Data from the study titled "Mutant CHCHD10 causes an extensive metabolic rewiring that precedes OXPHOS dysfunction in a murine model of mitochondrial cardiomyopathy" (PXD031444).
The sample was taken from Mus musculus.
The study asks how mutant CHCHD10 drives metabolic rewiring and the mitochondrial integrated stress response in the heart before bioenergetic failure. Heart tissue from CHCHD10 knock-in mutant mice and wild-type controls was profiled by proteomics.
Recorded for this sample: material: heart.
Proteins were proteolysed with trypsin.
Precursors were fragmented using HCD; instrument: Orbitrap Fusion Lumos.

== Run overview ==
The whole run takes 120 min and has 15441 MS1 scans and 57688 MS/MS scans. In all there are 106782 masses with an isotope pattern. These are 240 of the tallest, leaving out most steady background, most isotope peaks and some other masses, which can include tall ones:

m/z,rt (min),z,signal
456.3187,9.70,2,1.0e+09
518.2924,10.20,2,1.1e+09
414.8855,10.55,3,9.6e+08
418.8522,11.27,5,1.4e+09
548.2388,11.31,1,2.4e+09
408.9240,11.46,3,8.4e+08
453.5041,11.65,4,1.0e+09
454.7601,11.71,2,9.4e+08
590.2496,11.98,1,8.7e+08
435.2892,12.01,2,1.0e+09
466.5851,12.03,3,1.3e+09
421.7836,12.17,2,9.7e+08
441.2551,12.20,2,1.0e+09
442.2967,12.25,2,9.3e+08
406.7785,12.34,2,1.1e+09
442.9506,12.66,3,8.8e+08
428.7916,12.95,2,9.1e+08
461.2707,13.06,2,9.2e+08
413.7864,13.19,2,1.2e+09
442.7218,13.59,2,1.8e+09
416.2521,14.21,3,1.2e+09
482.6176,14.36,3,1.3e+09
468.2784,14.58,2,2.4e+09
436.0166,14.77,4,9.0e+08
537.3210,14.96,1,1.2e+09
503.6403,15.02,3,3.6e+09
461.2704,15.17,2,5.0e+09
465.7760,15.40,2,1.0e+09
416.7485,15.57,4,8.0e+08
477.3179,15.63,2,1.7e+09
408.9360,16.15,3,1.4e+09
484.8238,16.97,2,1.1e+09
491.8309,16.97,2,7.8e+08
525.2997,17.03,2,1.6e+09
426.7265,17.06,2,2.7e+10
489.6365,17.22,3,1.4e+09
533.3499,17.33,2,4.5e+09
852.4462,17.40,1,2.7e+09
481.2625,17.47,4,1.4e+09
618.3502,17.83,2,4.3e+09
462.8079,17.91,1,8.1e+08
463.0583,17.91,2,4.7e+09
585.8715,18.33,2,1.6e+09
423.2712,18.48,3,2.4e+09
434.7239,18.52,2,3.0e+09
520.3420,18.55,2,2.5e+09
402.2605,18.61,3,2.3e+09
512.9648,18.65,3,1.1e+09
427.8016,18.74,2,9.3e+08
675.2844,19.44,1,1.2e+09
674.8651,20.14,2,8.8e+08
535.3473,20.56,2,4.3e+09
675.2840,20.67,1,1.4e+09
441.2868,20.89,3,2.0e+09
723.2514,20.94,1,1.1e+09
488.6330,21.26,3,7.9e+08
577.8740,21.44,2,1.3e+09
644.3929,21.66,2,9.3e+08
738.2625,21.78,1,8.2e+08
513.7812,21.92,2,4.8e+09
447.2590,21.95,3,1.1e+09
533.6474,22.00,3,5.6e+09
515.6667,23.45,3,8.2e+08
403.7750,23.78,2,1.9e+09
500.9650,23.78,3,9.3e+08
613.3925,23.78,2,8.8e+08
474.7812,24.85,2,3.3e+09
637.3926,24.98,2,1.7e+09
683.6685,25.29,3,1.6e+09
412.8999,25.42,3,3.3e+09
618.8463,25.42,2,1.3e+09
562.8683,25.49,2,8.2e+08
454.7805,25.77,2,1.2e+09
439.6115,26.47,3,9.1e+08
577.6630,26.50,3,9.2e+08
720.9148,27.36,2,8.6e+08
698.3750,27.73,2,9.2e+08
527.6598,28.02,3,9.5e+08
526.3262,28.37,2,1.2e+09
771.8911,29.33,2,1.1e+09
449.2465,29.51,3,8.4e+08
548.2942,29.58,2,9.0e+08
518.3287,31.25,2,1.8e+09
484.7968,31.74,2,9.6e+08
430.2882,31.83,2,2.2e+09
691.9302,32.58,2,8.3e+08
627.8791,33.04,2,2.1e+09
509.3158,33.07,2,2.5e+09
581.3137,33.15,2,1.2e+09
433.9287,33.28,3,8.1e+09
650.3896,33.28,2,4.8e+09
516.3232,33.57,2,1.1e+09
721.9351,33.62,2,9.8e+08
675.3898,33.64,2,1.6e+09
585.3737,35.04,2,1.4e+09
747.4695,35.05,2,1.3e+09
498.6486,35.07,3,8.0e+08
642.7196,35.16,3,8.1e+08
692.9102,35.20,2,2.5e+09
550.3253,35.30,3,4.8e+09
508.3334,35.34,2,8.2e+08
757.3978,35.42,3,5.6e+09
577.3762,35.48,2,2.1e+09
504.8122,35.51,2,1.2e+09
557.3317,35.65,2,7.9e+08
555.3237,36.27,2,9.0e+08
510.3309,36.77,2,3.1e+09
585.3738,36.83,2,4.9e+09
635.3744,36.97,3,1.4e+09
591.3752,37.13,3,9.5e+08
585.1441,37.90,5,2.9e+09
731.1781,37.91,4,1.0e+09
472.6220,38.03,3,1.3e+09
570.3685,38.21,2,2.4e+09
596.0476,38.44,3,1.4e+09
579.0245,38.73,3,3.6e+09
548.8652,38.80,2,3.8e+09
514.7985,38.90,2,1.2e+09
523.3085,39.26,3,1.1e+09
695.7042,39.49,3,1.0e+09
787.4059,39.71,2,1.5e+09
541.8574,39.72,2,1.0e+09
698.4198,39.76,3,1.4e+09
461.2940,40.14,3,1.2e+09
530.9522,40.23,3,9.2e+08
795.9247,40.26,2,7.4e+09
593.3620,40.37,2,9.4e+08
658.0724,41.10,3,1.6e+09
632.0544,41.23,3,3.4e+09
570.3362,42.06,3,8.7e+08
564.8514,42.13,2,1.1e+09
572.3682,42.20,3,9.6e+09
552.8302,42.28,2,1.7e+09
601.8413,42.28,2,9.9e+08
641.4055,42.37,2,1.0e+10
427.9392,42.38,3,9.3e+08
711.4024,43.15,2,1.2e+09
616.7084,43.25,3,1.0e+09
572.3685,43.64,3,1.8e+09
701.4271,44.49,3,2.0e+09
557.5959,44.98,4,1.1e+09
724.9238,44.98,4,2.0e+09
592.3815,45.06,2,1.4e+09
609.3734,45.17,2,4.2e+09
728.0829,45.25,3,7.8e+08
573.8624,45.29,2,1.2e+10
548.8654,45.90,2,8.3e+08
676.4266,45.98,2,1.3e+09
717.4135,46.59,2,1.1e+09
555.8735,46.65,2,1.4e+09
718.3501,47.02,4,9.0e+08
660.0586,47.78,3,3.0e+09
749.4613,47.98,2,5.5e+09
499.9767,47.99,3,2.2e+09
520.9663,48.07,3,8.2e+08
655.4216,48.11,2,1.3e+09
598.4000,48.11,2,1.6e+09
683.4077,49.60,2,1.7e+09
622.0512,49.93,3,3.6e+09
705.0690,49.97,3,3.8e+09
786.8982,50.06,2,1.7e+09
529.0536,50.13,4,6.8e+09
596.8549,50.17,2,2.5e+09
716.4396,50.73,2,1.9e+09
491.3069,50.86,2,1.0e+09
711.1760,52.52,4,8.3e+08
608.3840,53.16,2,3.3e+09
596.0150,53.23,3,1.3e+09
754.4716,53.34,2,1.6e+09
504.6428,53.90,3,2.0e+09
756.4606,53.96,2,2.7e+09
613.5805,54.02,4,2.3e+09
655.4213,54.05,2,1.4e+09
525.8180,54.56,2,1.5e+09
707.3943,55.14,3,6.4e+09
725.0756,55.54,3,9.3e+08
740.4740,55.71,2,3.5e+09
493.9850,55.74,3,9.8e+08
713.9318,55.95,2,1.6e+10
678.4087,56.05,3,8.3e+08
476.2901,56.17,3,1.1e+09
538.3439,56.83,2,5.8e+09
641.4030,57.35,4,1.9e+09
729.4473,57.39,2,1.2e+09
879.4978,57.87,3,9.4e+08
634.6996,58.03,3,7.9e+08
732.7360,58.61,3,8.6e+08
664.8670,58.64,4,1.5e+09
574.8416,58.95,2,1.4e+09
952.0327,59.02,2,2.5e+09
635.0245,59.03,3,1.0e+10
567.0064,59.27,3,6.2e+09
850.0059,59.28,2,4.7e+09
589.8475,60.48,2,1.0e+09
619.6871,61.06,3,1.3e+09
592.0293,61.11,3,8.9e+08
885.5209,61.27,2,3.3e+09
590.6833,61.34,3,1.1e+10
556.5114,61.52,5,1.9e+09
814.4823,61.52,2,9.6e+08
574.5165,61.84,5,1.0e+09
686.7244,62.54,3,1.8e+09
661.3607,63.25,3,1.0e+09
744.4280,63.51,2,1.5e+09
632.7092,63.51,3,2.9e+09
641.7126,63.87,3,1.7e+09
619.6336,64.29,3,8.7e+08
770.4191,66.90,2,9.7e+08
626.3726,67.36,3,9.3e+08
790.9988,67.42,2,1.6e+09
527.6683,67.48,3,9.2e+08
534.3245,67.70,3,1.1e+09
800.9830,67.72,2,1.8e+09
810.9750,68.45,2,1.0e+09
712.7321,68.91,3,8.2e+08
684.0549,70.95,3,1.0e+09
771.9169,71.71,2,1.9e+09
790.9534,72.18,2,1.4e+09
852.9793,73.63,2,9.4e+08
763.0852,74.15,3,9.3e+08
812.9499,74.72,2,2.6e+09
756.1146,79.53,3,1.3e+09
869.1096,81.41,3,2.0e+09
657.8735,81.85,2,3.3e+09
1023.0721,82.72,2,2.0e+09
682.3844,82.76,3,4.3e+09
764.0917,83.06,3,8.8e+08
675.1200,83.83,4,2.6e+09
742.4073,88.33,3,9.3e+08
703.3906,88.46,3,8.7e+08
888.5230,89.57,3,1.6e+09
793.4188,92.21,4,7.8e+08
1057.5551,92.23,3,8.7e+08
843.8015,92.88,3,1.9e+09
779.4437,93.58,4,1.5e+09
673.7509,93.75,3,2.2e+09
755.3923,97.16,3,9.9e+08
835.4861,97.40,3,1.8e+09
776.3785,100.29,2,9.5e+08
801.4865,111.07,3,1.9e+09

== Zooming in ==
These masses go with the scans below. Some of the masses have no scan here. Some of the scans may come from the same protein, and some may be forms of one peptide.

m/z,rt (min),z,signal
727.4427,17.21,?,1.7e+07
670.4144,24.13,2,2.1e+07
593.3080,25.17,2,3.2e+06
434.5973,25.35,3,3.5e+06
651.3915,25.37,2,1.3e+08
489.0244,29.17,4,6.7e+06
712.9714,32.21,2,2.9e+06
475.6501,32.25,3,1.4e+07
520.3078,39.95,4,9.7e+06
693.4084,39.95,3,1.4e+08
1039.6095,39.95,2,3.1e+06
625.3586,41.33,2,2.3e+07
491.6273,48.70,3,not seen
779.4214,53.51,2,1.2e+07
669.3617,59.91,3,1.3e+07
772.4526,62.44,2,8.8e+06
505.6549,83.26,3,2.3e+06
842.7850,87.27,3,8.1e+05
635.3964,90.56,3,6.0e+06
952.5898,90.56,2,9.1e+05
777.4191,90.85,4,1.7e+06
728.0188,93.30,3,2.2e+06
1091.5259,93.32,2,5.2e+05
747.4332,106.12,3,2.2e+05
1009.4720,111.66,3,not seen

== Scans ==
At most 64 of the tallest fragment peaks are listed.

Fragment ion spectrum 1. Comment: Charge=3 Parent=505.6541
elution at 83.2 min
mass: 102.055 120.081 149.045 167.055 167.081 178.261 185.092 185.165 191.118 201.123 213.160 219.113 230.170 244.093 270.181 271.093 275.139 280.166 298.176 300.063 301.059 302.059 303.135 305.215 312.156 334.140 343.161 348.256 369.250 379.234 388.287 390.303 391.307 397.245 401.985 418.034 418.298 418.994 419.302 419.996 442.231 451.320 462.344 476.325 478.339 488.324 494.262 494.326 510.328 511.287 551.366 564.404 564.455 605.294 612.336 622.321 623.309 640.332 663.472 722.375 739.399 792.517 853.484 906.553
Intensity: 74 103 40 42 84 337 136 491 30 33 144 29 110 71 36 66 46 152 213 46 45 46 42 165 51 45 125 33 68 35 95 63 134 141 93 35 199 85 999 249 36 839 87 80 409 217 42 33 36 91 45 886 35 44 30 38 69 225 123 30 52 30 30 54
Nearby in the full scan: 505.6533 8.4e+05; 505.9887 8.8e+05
Best candidate: VLPSIVNEVLK[+304.2071]
Assignment confidence: 99%
From: Prohibitin-2 (Phb2, O35129)
Marked peaks: 102.055 is imm E | 185.165 is a2 | 213.160 is b2 | 280.166 is internal-LPS-H2O | 298.176 is internal-LPS | 305.215 is intact tag | 343.161 is internal-VNE | 369.250 is a4 | 379.234 is b4-H2O | 397.245 is b4 | 442.231 is internal-VNEV | 451.320 is y1 | 510.328 is b5 | 511.287 is internal-PSIVN | 564.404 is y2 | 640.332 is internal-PSIVNE | 663.472 is y3 | 792.517 is y4 | 906.553 is y5

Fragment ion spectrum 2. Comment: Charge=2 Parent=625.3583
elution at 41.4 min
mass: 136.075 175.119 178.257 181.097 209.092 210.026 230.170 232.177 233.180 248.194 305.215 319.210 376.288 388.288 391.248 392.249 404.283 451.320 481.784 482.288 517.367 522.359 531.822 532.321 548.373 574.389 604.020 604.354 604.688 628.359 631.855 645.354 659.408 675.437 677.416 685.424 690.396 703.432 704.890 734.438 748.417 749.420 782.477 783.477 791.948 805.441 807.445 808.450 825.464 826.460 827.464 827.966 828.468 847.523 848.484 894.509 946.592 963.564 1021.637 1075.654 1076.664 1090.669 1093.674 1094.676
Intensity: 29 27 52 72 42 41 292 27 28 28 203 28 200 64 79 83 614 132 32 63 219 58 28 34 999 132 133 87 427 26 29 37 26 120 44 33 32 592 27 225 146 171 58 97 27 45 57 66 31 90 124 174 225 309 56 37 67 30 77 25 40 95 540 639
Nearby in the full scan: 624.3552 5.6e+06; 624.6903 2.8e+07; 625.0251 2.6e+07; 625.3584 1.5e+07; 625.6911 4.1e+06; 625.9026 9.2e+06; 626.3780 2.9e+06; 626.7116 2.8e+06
Best candidate: [+304.2071]-VTGWGNRR
Assignment confidence: 30%
From: Prothrombin (F2, P00735, Bos taurus), a common contaminant, if the peptide is right
Marked peaks: 175.119 is y1 | 305.215 is intact tag | 376.288 is a1 | 404.283 is b1 | 748.417 is b4 | 805.441 is b5

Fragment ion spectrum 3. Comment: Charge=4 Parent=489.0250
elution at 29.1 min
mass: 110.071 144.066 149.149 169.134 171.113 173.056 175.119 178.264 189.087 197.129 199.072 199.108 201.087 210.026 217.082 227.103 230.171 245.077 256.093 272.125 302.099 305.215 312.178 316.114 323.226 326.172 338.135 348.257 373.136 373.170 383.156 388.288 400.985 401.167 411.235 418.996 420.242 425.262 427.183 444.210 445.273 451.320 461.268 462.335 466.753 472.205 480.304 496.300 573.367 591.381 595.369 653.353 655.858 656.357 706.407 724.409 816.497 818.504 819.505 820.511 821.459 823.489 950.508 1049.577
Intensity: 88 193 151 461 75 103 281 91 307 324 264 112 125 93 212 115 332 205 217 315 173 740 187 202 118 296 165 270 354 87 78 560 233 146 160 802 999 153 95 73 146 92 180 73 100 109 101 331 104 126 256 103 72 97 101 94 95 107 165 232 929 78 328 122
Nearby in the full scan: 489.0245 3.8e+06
Best candidate: DTGK[+304.2071]TPVEPEVAIHR
Assignment confidence: 99%
From: Small ribosomal subunit protein uS10 (Rps20, P60867)
Marked peaks: 110.071 is imm H | 175.119 is y1 | 189.087 is a2 | 199.072 is b2-H2O | 217.082 is b2 | 256.093 is b3-H2O | 305.215 is intact tag | 312.178 is y2 | 326.172 is internal-PVE | 411.235 is y7²⁺ | 425.262 is y3 | 466.753 is y8-H2O²⁺ | 496.300 is y4 | 573.367 is internal-TGK[+304.2071]-H2O | 591.381 is internal-TGK[+304.2071] | 595.369 is y5 | 706.407 is b4 | 724.409 is y6 | 821.459 is y7 | 950.508 is y8 | 1049.577 is y9

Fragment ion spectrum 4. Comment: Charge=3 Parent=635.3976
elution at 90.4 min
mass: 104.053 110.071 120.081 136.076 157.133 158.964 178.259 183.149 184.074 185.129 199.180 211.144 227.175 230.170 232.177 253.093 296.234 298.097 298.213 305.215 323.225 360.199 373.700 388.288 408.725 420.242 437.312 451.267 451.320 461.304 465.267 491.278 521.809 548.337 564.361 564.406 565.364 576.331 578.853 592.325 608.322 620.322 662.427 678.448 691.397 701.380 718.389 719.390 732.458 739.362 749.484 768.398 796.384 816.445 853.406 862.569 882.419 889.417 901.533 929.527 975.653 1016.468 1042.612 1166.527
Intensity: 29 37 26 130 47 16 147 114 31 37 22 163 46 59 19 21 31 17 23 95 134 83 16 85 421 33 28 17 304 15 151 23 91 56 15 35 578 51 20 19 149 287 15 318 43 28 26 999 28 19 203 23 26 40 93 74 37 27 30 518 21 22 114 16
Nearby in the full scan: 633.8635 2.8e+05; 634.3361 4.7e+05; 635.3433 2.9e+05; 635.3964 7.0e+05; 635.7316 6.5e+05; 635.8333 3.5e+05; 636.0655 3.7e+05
Best candidate: [+304.2071]-DAEVPIILAINK[+304.2071]
Assignment confidence: 99%
From: Translation initiation factor IF-2, mitochondrial (Mtif2, Q91YJ5)
Marked peaks: 157.133 is internal-LA-CO | 183.149 is internal-PI-CO | 185.129 is internal-LA | 199.180 is internal-II-CO | 211.144 is internal-PI | 227.175 is internal-II | 298.213 is internal-ILA | 305.215 is intact tag | 420.242 is b1 | 437.312 is internal-PIIL | 451.320 is y1 | 491.278 is b2 | 548.337 is y2-NH3 | 565.364 is y2 | 592.325 is a3 | 620.322 is b3 | 678.448 is y3 | 691.397 is a4 | 701.380 is b4-H2O | 719.390 is b4 | 732.458 is y4-NH3 | 749.484 is y4 | 816.445 is b5 | 862.569 is y5 | 901.533 is a6 | 929.527 is b6 | 975.653 is y6 | 1042.612 is b7

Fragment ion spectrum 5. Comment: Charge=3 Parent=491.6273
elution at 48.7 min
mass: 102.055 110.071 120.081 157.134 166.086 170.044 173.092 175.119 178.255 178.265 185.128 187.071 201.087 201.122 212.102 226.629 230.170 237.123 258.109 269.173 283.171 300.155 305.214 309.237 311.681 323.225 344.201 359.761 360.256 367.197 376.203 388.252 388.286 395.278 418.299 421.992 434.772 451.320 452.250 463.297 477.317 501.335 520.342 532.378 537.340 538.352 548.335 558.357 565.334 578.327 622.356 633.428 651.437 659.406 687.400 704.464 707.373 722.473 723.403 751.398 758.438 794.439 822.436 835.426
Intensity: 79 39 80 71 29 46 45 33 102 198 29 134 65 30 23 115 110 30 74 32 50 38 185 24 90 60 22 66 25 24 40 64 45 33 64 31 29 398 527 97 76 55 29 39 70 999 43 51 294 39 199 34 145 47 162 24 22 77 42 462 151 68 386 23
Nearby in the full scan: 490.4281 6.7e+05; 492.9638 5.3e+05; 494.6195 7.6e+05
Best candidate: [+304.2071]-M[+15.9949]LGEALSK[+304.2071]
Assignment confidence: 99%
From: Prohibitin-2 (Phb2, O35129)
Marked peaks: 102.055 is imm E | 157.134 is internal-AL-CO | 173.092 is internal-EA-CO | 185.128 is internal-AL | 187.071 is internal-GE | 201.087 is internal-EA | 201.122 is internal-LS | 258.109 is internal-GEA | 300.155 is internal-LGE | 305.214 is intact tag | 451.320 is y1 | 452.250 is b1 | 501.335 is b2-CH4SO | 520.342 is y2-H2O | 537.340 is a2 | 538.352 is y2 | 558.357 is b3-CH4SO | 565.334 is b2 | 622.356 is b3 | 633.428 is y3-H2O | 651.437 is y3 | 687.400 is b4-CH4SO | 704.464 is y4-H2O | 722.473 is y4 | 723.403 is a4 | 751.398 is b4 | 758.438 is b5-CH4SO | 794.439 is a5 | 822.436 is b5

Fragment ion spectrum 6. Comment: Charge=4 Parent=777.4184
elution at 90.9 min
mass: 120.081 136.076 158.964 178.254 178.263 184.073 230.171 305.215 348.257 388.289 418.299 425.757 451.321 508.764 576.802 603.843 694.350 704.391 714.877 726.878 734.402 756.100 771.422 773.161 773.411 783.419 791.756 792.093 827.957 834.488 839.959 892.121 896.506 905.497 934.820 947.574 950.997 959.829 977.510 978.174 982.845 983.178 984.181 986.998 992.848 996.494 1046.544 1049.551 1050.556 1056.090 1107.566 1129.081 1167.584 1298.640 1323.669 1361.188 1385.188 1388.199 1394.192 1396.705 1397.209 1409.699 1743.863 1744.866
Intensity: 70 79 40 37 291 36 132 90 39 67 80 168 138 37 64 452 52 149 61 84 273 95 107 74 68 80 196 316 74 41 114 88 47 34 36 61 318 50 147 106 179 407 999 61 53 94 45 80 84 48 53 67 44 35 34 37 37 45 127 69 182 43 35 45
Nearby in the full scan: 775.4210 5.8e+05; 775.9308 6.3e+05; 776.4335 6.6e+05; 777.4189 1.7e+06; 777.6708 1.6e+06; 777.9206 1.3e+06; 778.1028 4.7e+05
Best candidate: [+304.2071]-LNSDFDRYLLLMDLQDRNEK[+304.2071]
Assignment confidence: 99%
From: NADP-dependent malic enzyme (Me1, P06801)
Marked peaks: 120.081 is imm F | 136.076 is imm Y | 305.215 is intact tag | 418.299 is b1 | 425.757 is y4²⁺ | 451.321 is y1 | 576.802 is b7²⁺ | 603.843 is y7²⁺ | 704.391 is y14³⁺ | 714.877 is b9²⁺ | 726.878 is y9²⁺ | 734.402 is b4 | 771.422 is b10²⁺ | 773.161 is parent-NH3⁴⁺ | 773.411 is parent-NH3⁴⁺ iso1 | 783.419 is y10²⁺ | 791.756 is y16³⁺ | 792.093 is y16³⁺ iso1 | 827.957 is b11²⁺ | 839.959 is y11²⁺ | 896.506 is y12²⁺ | 950.997 is b13²⁺ | 996.494 is b6 | 1056.090 is y14²⁺ | 1129.081 is b16²⁺ | 1298.640 is b8-NH3

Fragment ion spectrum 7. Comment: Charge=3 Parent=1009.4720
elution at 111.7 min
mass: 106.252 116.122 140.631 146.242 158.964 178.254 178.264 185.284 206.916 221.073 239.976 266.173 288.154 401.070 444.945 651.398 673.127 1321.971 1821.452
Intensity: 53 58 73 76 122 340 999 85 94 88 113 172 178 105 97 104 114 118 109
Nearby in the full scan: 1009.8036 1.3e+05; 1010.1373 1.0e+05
Best candidate: no peptide assigned

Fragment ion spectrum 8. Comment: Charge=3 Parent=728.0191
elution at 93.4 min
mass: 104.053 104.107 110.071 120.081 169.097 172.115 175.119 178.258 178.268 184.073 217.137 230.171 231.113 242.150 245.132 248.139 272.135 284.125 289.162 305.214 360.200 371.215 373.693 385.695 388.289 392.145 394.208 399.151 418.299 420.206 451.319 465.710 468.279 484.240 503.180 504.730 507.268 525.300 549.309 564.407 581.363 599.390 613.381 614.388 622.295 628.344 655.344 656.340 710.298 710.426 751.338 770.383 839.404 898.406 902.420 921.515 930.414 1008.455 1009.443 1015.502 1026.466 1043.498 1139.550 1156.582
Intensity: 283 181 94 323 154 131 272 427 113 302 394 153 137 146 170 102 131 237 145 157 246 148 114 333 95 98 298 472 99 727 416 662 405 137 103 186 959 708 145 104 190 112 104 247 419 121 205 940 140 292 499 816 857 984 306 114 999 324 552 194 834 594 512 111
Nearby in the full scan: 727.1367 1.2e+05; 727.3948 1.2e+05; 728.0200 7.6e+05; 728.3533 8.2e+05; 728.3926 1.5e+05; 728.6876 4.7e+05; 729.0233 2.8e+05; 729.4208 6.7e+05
Best candidate: [+304.2071]-YGMNC[+57.0215]LIQFEDFANR
Assignment confidence: 99%
From: NADP-dependent malic enzyme (Me1, P06801)
Marked peaks: 104.053 is imm M | 120.081 is imm F | 175.119 is y1 | 242.150 is internal-IQ | 272.135 is y2-NH3 | 289.162 is y2 | 305.214 is intact tag | 360.200 is y3 | 392.145 is internal-FED | 468.279 is b1 | 504.730 is y8-H2O²⁺ | 507.268 is y4 | 525.300 is b2 | 622.295 is y5 | 628.344 is a3 | 656.340 is b3 | 751.338 is y6 | 770.383 is b4 | 898.406 is y7 | 902.420 is a5 | 930.414 is b5 | 1008.455 is y8-H2O | 1009.443 is y8-NH3 | 1015.502 is a6 | 1026.466 is y8 | 1043.498 is b6 | 1139.550 is y9 | 1156.582 is b7

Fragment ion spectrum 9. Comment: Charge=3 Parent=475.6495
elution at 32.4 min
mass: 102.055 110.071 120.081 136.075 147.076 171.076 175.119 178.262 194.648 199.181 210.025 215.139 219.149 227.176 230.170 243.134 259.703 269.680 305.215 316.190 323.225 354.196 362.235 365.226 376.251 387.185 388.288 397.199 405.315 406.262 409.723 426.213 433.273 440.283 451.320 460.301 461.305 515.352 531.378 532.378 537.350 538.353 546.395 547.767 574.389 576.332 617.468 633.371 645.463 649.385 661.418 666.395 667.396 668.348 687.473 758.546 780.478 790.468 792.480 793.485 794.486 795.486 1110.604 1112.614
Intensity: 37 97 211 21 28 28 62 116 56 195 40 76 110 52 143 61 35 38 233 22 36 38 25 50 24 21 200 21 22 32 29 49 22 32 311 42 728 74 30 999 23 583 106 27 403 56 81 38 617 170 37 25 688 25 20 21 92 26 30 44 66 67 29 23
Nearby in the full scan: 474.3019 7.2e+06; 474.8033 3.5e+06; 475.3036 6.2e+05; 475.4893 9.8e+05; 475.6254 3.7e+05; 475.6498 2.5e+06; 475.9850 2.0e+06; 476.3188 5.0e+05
Best candidate: VK[+304.2071]LIESK[+304.2071]
Assignment confidence: 98%
From: Thioredoxin (Txn, P10639) (or a close relative)
Marked peaks: 102.055 is imm E | 199.181 is internal-LI-CO | 215.139 is internal-IE-CO | 227.176 is internal-LI | 243.134 is internal-IE | 269.680 is y2²⁺ | 305.215 is intact tag | 451.320 is y1 | 515.352 is b2-NH3 | 532.378 is b2 | 538.353 is y2 | 546.395 is internal-K[+304.2071]L | 617.468 is a3 | 645.463 is b3 | 649.385 is y3-H2O | 667.396 is y3 | 758.546 is b4 | 780.478 is y4

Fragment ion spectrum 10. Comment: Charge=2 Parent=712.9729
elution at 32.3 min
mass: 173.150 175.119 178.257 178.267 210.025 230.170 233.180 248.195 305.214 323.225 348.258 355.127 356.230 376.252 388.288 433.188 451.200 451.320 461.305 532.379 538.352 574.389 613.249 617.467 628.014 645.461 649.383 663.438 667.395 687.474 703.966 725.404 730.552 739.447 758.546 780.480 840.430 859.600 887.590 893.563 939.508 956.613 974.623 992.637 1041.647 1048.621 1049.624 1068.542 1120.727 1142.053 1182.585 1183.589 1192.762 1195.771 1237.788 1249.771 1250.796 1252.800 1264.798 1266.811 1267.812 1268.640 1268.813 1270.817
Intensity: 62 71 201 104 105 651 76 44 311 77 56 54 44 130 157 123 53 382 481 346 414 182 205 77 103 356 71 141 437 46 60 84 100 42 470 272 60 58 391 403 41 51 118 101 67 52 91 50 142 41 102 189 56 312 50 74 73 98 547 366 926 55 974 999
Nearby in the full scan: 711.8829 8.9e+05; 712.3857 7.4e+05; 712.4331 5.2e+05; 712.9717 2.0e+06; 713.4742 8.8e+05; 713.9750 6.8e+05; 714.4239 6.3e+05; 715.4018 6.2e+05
The same neutral mass as scan 9, in a different charge state and at about the same time. Shared peaks include that scan's b2, b3, b4, y1, y2, y3 and y4.
Best candidate: VK[+304.2071]LIESK[+304.2071]
Assignment confidence: 99%
From: Thioredoxin (Txn, P10639) (or a close relative)
Marked peaks: 305.214 is intact tag | 451.320 is y1 | 532.379 is b2 | 538.352 is y2 | 617.467 is a3 | 645.461 is b3 | 649.383 is y3-H2O | 663.438 is y6²⁺ | 667.395 is y3 | 703.966 is parent-H2O²⁺ | 730.552 is a4 | 758.546 is b4 | 780.480 is y4 | 859.600 is a5 | 887.590 is b5 | 893.563 is y5 | 956.613 is b6-H2O | 974.623 is b6

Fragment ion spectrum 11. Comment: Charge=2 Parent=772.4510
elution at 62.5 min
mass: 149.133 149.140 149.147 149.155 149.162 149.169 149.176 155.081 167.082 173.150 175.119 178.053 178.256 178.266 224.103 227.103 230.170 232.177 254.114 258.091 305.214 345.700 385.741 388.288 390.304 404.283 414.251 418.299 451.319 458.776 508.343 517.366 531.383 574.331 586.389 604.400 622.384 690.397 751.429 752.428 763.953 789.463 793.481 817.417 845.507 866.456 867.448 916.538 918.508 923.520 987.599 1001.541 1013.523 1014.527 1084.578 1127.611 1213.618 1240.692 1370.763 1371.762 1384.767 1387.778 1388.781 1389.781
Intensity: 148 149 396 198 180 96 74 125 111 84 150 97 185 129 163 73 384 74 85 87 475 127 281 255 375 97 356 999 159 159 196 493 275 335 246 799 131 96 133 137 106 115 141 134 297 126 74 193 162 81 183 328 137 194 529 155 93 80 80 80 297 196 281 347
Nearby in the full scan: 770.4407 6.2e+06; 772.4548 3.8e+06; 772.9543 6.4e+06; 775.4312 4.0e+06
Best candidate: [+304.2071]-LIFDENGK[+304.2071]
Assignment confidence: 99%
From: Translation initiation factor IF-2, mitochondrial (Mtif2, Q91YJ5)
Marked peaks: 305.214 is intact tag | 390.304 is a1 | 418.299 is b1 | 451.319 is y1 | 508.343 is y2 | 531.383 is b2 | 622.384 is y3 | 751.429 is y4 | 793.481 is b4 | 866.456 is y5 | 1013.523 is y6

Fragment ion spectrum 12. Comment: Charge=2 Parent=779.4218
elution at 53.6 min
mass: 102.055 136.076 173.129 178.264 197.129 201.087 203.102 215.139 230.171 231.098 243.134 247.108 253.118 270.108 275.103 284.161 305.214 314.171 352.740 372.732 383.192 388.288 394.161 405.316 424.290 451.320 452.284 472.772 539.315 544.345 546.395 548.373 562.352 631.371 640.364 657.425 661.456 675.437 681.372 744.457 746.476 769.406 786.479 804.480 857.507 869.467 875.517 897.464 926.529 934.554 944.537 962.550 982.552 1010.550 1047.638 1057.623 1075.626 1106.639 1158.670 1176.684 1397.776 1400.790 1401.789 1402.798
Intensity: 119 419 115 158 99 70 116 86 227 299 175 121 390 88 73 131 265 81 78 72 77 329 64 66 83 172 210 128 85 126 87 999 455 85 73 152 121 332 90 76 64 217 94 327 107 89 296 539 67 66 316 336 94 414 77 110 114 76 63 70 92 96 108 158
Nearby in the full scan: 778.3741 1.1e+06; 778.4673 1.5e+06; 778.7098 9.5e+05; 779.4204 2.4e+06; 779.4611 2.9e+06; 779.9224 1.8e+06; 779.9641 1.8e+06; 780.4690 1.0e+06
Best candidate: EK[+304.2071]LEASITEYA
Assignment confidence: 99%
From: Thioredoxin (Txn, P10639)
Marked peaks: 102.055 is a1 | 136.076 is imm Y | 253.118 is y2 | 305.214 is intact tag | 314.171 is internal-LEA | 394.161 is internal-TEY | 472.772 is b6-H2O²⁺ | 544.345 is b2-H2O | 562.352 is b2 | 657.425 is b3-H2O | 675.437 is b3 | 746.476 is internal-K[+304.2071]LEA | 804.480 is b4 | 857.507 is b5-H2O | 875.517 is b5 | 934.554 is a6 | 944.537 is b6-H2O | 962.550 is b6 | 1047.638 is a7 | 1057.623 is b7-H2O | 1075.626 is b7 | 1158.670 is b8-H2O | 1176.684 is b8

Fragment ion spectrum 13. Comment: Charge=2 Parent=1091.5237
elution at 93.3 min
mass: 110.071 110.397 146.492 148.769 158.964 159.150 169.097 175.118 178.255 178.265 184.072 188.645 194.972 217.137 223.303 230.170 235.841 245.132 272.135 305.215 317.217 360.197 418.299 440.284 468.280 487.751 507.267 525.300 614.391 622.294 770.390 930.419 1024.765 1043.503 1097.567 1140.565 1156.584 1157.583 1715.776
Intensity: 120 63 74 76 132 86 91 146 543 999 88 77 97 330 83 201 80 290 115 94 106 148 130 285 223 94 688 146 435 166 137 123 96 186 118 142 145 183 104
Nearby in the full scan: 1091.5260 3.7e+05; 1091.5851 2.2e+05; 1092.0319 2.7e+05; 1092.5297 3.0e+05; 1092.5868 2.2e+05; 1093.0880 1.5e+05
The same neutral mass as scan 8, in a different charge state and at about the same time. The peaks in common include scan 8's b4, b5, b6, b7, y1, y3, y4 and y5.
Best candidate: [+304.2071]-YGMNC[+57.0215]LIQFEDFANR
Assignment confidence: 99%
From: NADP-dependent malic enzyme (Me1, P06801)
Marked peaks: 175.118 is y1 | 272.135 is y2-NH3 | 305.215 is intact tag | 360.197 is y3 | 440.284 is a1 | 468.280 is b1 | 507.267 is y4 | 525.300 is b2 | 622.294 is y5 | 770.390 is b4 | 930.419 is b5 | 1043.503 is b6 | 1156.584 is b7 | 1157.583 is b7 iso1

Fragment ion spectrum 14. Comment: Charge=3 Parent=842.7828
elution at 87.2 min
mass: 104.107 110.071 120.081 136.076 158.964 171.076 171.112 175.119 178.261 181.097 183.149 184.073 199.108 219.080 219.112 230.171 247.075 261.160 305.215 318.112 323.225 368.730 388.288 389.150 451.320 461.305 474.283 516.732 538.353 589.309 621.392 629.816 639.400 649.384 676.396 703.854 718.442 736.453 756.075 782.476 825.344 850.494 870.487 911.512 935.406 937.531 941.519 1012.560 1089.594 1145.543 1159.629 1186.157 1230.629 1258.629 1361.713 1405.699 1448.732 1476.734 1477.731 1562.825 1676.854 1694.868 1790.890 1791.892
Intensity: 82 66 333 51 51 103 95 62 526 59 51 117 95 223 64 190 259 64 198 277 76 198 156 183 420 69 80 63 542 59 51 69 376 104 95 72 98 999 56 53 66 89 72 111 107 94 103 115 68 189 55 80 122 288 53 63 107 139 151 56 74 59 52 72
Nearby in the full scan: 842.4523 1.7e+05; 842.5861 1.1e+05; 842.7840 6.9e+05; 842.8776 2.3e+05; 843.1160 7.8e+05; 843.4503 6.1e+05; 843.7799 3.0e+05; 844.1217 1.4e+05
Best candidate: DMAAFNERPIIFALSNPTSK[+304.2071]
Assignment confidence: 99%
From: NADP-dependent malic enzyme (Me1, P06801)
Marked peaks: 120.081 is imm F | 171.112 is internal-PT-CO | 181.097 is internal-PT-H2O | 199.108 is internal-PT | 219.080 is a2 | 219.112 is internal-AF | 247.075 is b2 | 261.160 is internal-IF | 305.215 is intact tag | 318.112 is b3 | 368.730 is y4²⁺ | 389.150 is b4 | 451.320 is y1 | 516.732 is b9²⁺ | 538.353 is y2 | 621.392 is y3-H2O | 629.816 is b11²⁺ | 639.400 is y3 | 718.442 is y4-H2O | 736.453 is y4 | 850.494 is y5 | 935.406 is b8 | 937.531 is y6 | 1145.543 is b10 | 1230.629 is a11 | 1258.629 is b11 | 1405.699 is b12 | 1448.732 is a13 | 1476.734 is b13 | 1477.731 is b13 iso1 | 1676.854 is b15 | 1790.890 is b16 | 1791.892 is b16 iso1

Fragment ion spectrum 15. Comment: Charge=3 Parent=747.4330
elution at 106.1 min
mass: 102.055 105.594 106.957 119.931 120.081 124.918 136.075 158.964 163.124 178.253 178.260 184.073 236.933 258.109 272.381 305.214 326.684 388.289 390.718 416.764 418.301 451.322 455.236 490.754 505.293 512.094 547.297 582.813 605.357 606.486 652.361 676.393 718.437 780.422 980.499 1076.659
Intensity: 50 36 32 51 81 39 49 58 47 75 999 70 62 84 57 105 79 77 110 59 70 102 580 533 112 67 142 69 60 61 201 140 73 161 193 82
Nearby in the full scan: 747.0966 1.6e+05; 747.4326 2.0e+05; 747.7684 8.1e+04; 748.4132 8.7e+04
Best candidate: [+304.2071]-EAFQEALAAAGDK[+304.2071]LVV
Assignment confidence: 90%
From: Thioredoxin (Txn, P10639)
Marked peaks: 102.055 is imm E | 120.081 is imm F | 305.214 is intact tag | 505.293 is b2 | 652.361 is b3 | 780.422 is b4 | 980.499 is b6 | 1076.659 is y8

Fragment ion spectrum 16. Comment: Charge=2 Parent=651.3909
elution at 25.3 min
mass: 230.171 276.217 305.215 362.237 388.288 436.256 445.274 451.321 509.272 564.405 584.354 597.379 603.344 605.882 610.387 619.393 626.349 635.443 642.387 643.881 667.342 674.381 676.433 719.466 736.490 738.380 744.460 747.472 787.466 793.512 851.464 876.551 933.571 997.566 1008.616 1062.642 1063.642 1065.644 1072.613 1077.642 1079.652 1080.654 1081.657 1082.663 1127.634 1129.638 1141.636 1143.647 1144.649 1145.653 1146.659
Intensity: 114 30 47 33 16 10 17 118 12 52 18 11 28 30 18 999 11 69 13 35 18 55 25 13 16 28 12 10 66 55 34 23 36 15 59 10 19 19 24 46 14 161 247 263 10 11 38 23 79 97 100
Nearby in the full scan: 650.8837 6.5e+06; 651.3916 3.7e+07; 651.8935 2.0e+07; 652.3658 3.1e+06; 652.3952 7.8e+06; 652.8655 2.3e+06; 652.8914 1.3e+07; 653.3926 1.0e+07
Best candidate: [+304.2071]-GM[+15.9949]GTALK[+304.2071]
Assignment confidence: 90%
From: Prohibitin-2 (Phb2, O35129)
Marked peaks: 305.215 is intact tag | 362.237 is b1 | 445.274 is b2-CH4SO | 451.321 is y1 | 509.272 is b2 | 564.405 is y2 | 603.344 is b4-CH4SO | 619.393 is parent-CH4SO²⁺ | 635.443 is y3 | 642.387 is parent-H2O²⁺ | 667.342 is b4 | 674.381 is b5-CH4SO | 719.466 is y4-NH3 | 736.490 is y4 | 738.380 is b5 | 787.466 is b6-CH4SO | 793.512 is y5 | 851.464 is b6 | 876.551 is y6-CH4SO

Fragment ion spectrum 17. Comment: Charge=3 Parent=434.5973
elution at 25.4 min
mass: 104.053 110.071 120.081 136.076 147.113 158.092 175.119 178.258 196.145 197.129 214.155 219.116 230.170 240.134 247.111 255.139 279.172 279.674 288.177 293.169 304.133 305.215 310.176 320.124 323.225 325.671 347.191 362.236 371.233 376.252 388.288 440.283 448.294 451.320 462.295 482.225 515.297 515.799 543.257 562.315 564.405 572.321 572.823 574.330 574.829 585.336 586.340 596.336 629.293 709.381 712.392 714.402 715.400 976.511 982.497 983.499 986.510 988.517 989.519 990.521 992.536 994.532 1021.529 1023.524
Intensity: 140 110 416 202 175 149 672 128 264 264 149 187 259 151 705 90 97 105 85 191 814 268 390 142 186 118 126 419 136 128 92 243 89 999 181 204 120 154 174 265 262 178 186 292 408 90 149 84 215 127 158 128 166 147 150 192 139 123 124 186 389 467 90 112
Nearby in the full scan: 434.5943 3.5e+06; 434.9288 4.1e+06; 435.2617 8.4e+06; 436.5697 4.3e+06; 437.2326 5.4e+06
The same neutral mass as scan 16, in a different charge state and at about the same time. Recurring here: that scan's b1, y1 and y2.
Best candidate: [+304.2071]-GM[+15.9949]GTALK[+304.2071]
Assignment confidence: 90%
From: Prohibitin-2 (Phb2, O35129)
Marked peaks: 104.053 is imm M | 305.215 is intact tag | 362.236 is b1 | 451.320 is y1 | 564.405 is y2

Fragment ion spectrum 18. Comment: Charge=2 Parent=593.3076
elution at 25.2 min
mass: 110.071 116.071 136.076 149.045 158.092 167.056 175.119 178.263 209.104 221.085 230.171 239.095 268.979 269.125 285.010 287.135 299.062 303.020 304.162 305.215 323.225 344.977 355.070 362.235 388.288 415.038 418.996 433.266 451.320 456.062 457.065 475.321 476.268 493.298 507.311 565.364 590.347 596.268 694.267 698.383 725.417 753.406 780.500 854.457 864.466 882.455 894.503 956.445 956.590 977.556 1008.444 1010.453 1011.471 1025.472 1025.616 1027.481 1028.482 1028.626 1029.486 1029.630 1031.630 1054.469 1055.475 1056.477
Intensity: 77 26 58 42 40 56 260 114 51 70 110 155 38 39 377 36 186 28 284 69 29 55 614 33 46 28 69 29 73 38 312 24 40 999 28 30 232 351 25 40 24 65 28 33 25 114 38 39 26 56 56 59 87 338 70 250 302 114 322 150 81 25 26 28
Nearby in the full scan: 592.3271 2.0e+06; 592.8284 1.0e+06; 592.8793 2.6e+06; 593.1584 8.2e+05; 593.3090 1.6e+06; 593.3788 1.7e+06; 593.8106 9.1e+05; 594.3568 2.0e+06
Best candidate: [+304.2071]-GLDYEER
Assignment confidence: 99%
From: Prohibitin-2 (Phb2, O35129)
Marked peaks: 136.076 is imm Y | 158.092 is y1-NH3 | 175.119 is y1 | 287.135 is y2-NH3 | 304.162 is y2 | 305.215 is intact tag | 362.235 is b1 | 475.321 is b2 | 590.347 is b3 | 596.268 is y4 | 694.267 is y5-NH3 | 725.417 is a4 | 753.406 is b4 | 854.457 is a5 | 882.455 is b5

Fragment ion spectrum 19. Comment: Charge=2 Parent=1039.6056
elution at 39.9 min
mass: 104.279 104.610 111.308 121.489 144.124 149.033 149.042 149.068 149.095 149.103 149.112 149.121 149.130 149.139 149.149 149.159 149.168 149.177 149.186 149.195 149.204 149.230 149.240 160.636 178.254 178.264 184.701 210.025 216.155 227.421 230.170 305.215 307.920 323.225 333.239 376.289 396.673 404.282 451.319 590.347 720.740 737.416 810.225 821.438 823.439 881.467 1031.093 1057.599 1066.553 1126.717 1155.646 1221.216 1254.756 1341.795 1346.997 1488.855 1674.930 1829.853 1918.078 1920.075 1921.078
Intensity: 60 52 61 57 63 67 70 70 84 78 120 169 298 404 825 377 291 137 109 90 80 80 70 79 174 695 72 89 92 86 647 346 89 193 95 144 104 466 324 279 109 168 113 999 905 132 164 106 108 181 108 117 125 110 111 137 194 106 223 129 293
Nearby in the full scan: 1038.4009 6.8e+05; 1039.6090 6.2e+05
Best candidate: [+304.2071]-VGEFSGANK[+304.2071]EK[+304.2071]
Assignment confidence: 99%
From: Thioredoxin (Txn, P10639)
Marked peaks: 305.215 is intact tag | 376.289 is a1 | 404.282 is b1 | 451.319 is y1 | 590.347 is b3 | 737.416 is b4 | 881.467 is b6 | 1031.093 is parent-NH3²⁺ | 1066.553 is b8 | 1254.756 is y6 | 1341.795 is y7 | 1488.855 is y8 | 1674.930 is y10

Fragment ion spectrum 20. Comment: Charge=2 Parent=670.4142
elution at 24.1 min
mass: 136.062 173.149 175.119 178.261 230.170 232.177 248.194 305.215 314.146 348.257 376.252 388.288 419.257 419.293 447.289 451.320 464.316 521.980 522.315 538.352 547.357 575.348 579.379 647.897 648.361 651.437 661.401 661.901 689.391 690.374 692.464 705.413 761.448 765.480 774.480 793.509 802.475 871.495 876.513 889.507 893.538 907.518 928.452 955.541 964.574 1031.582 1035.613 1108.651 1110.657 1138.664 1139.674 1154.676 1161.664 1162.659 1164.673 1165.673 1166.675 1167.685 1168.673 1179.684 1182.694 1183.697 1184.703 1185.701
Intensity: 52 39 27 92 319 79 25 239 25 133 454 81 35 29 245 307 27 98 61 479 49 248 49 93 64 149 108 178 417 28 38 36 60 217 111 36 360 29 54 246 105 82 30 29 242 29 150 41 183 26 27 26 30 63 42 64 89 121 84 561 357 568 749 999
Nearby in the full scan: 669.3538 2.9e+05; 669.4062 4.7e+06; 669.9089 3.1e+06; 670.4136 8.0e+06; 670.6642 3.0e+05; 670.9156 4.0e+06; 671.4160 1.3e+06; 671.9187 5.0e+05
Best candidate: [+304.2071]-AAQNISK[+304.2071]
Assignment confidence: 99%
From: Prohibitin-2 (Phb2, O35129)
Marked peaks: 305.215 is intact tag | 314.146 is internal-AQN | 348.257 is a1 | 376.252 is b1 | 419.293 is a2 | 447.289 is b2 | 451.320 is y1 | 538.352 is y2 | 547.357 is a3 | 575.348 is b3 | 651.437 is y3 | 661.901 is parent-NH3²⁺ | 689.391 is b4 | 765.480 is y4 | 774.480 is a5 | 802.475 is b5 | 871.495 is b6-H2O | 876.513 is y5-NH3 | 889.507 is b6 | 893.538 is y5 | 964.574 is y6

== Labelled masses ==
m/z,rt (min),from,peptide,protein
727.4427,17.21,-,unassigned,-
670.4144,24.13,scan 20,[+304.2071]-AAQNISK[+304.2071],Phb2
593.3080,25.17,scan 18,[+304.2071]-GLDYEER,Phb2
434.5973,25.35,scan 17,[+304.2071]-GM[+15.9949]GTALK[+304.2071],Phb2
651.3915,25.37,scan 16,[+304.2071]-GM[+15.9949]GTALK[+304.2071],Phb2
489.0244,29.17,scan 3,DTGK[+304.2071]TPVEPEVAIHR,Rps20
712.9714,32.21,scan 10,VK[+304.2071]LIESK[+304.2071],Txn (or a close relative)
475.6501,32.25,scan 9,VK[+304.2071]LIESK[+304.2071],Txn (or a close relative)
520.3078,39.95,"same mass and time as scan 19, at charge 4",[+304.2071]-VGEFSGANK[+304.2071]EK[+304.2071],Txn
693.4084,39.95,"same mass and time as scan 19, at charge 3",[+304.2071]-VGEFSGANK[+304.2071]EK[+304.2071],Txn
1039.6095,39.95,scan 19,[+304.2071]-VGEFSGANK[+304.2071]EK[+304.2071],Txn
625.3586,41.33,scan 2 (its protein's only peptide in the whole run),[+304.2071]-VTGWGNRR (only a guess),"F2 of Bos taurus, a contaminant, if the peptide is right (rests on one peptide)"
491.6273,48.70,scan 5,[+304.2071]-M[+15.9949]LGEALSK[+304.2071],Phb2
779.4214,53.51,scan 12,EK[+304.2071]LEASITEYA,Txn
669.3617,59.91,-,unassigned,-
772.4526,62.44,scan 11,[+304.2071]-LIFDENGK[+304.2071],Mtif2
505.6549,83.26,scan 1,VLPSIVNEVLK[+304.2071],Phb2
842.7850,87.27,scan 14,DMAAFNERPIIFALSNPTSK[+304.2071],Me1
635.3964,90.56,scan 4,[+304.2071]-DAEVPIILAINK[+304.2071],Mtif2
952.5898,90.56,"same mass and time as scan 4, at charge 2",[+304.2071]-DAEVPIILAINK[+304.2071],Mtif2
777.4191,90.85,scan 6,[+304.2071]-LNSDFDRYLLLMDLQDRNEK[+304.2071],Me1
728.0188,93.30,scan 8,[+304.2071]-YGMNC[+57.0215]LIQFEDFANR,Me1
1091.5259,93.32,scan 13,[+304.2071]-YGMNC[+57.0215]LIQFEDFANR,Me1
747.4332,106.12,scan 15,[+304.2071]-EAFQEALAAAGDK[+304.2071]LVV,Txn
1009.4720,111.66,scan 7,unassigned,-

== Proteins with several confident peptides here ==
- Scans 1, 5, 16, 17, 18 and 20: 5 peptides of Prohibitin-2 (Phb2, O35129). These scans cover residues 18-24, 125-142, 237-244 and 256-262 of its 299 residues.
- Scans 4 and 11: 2 peptides of Translation initiation factor IF-2, mitochondrial (Mtif2, Q91YJ5). These scans cover residues 278-289 and 398-405 of its 727 residues.
- Scans 6, 8, 13 and 14: 3 peptides of NADP-dependent malic enzyme (Me1, P06801). These scans cover residues 65-84, 236-250 and 393-412 of its 572 residues.
- Scans 9, 10, 12, 15 and 19: 4 peptides of Thioredoxin (Txn, P10639). These scans cover residues 2-24 and 86-105 of its 105 residues. 1 of the peptides could also come from a close relative.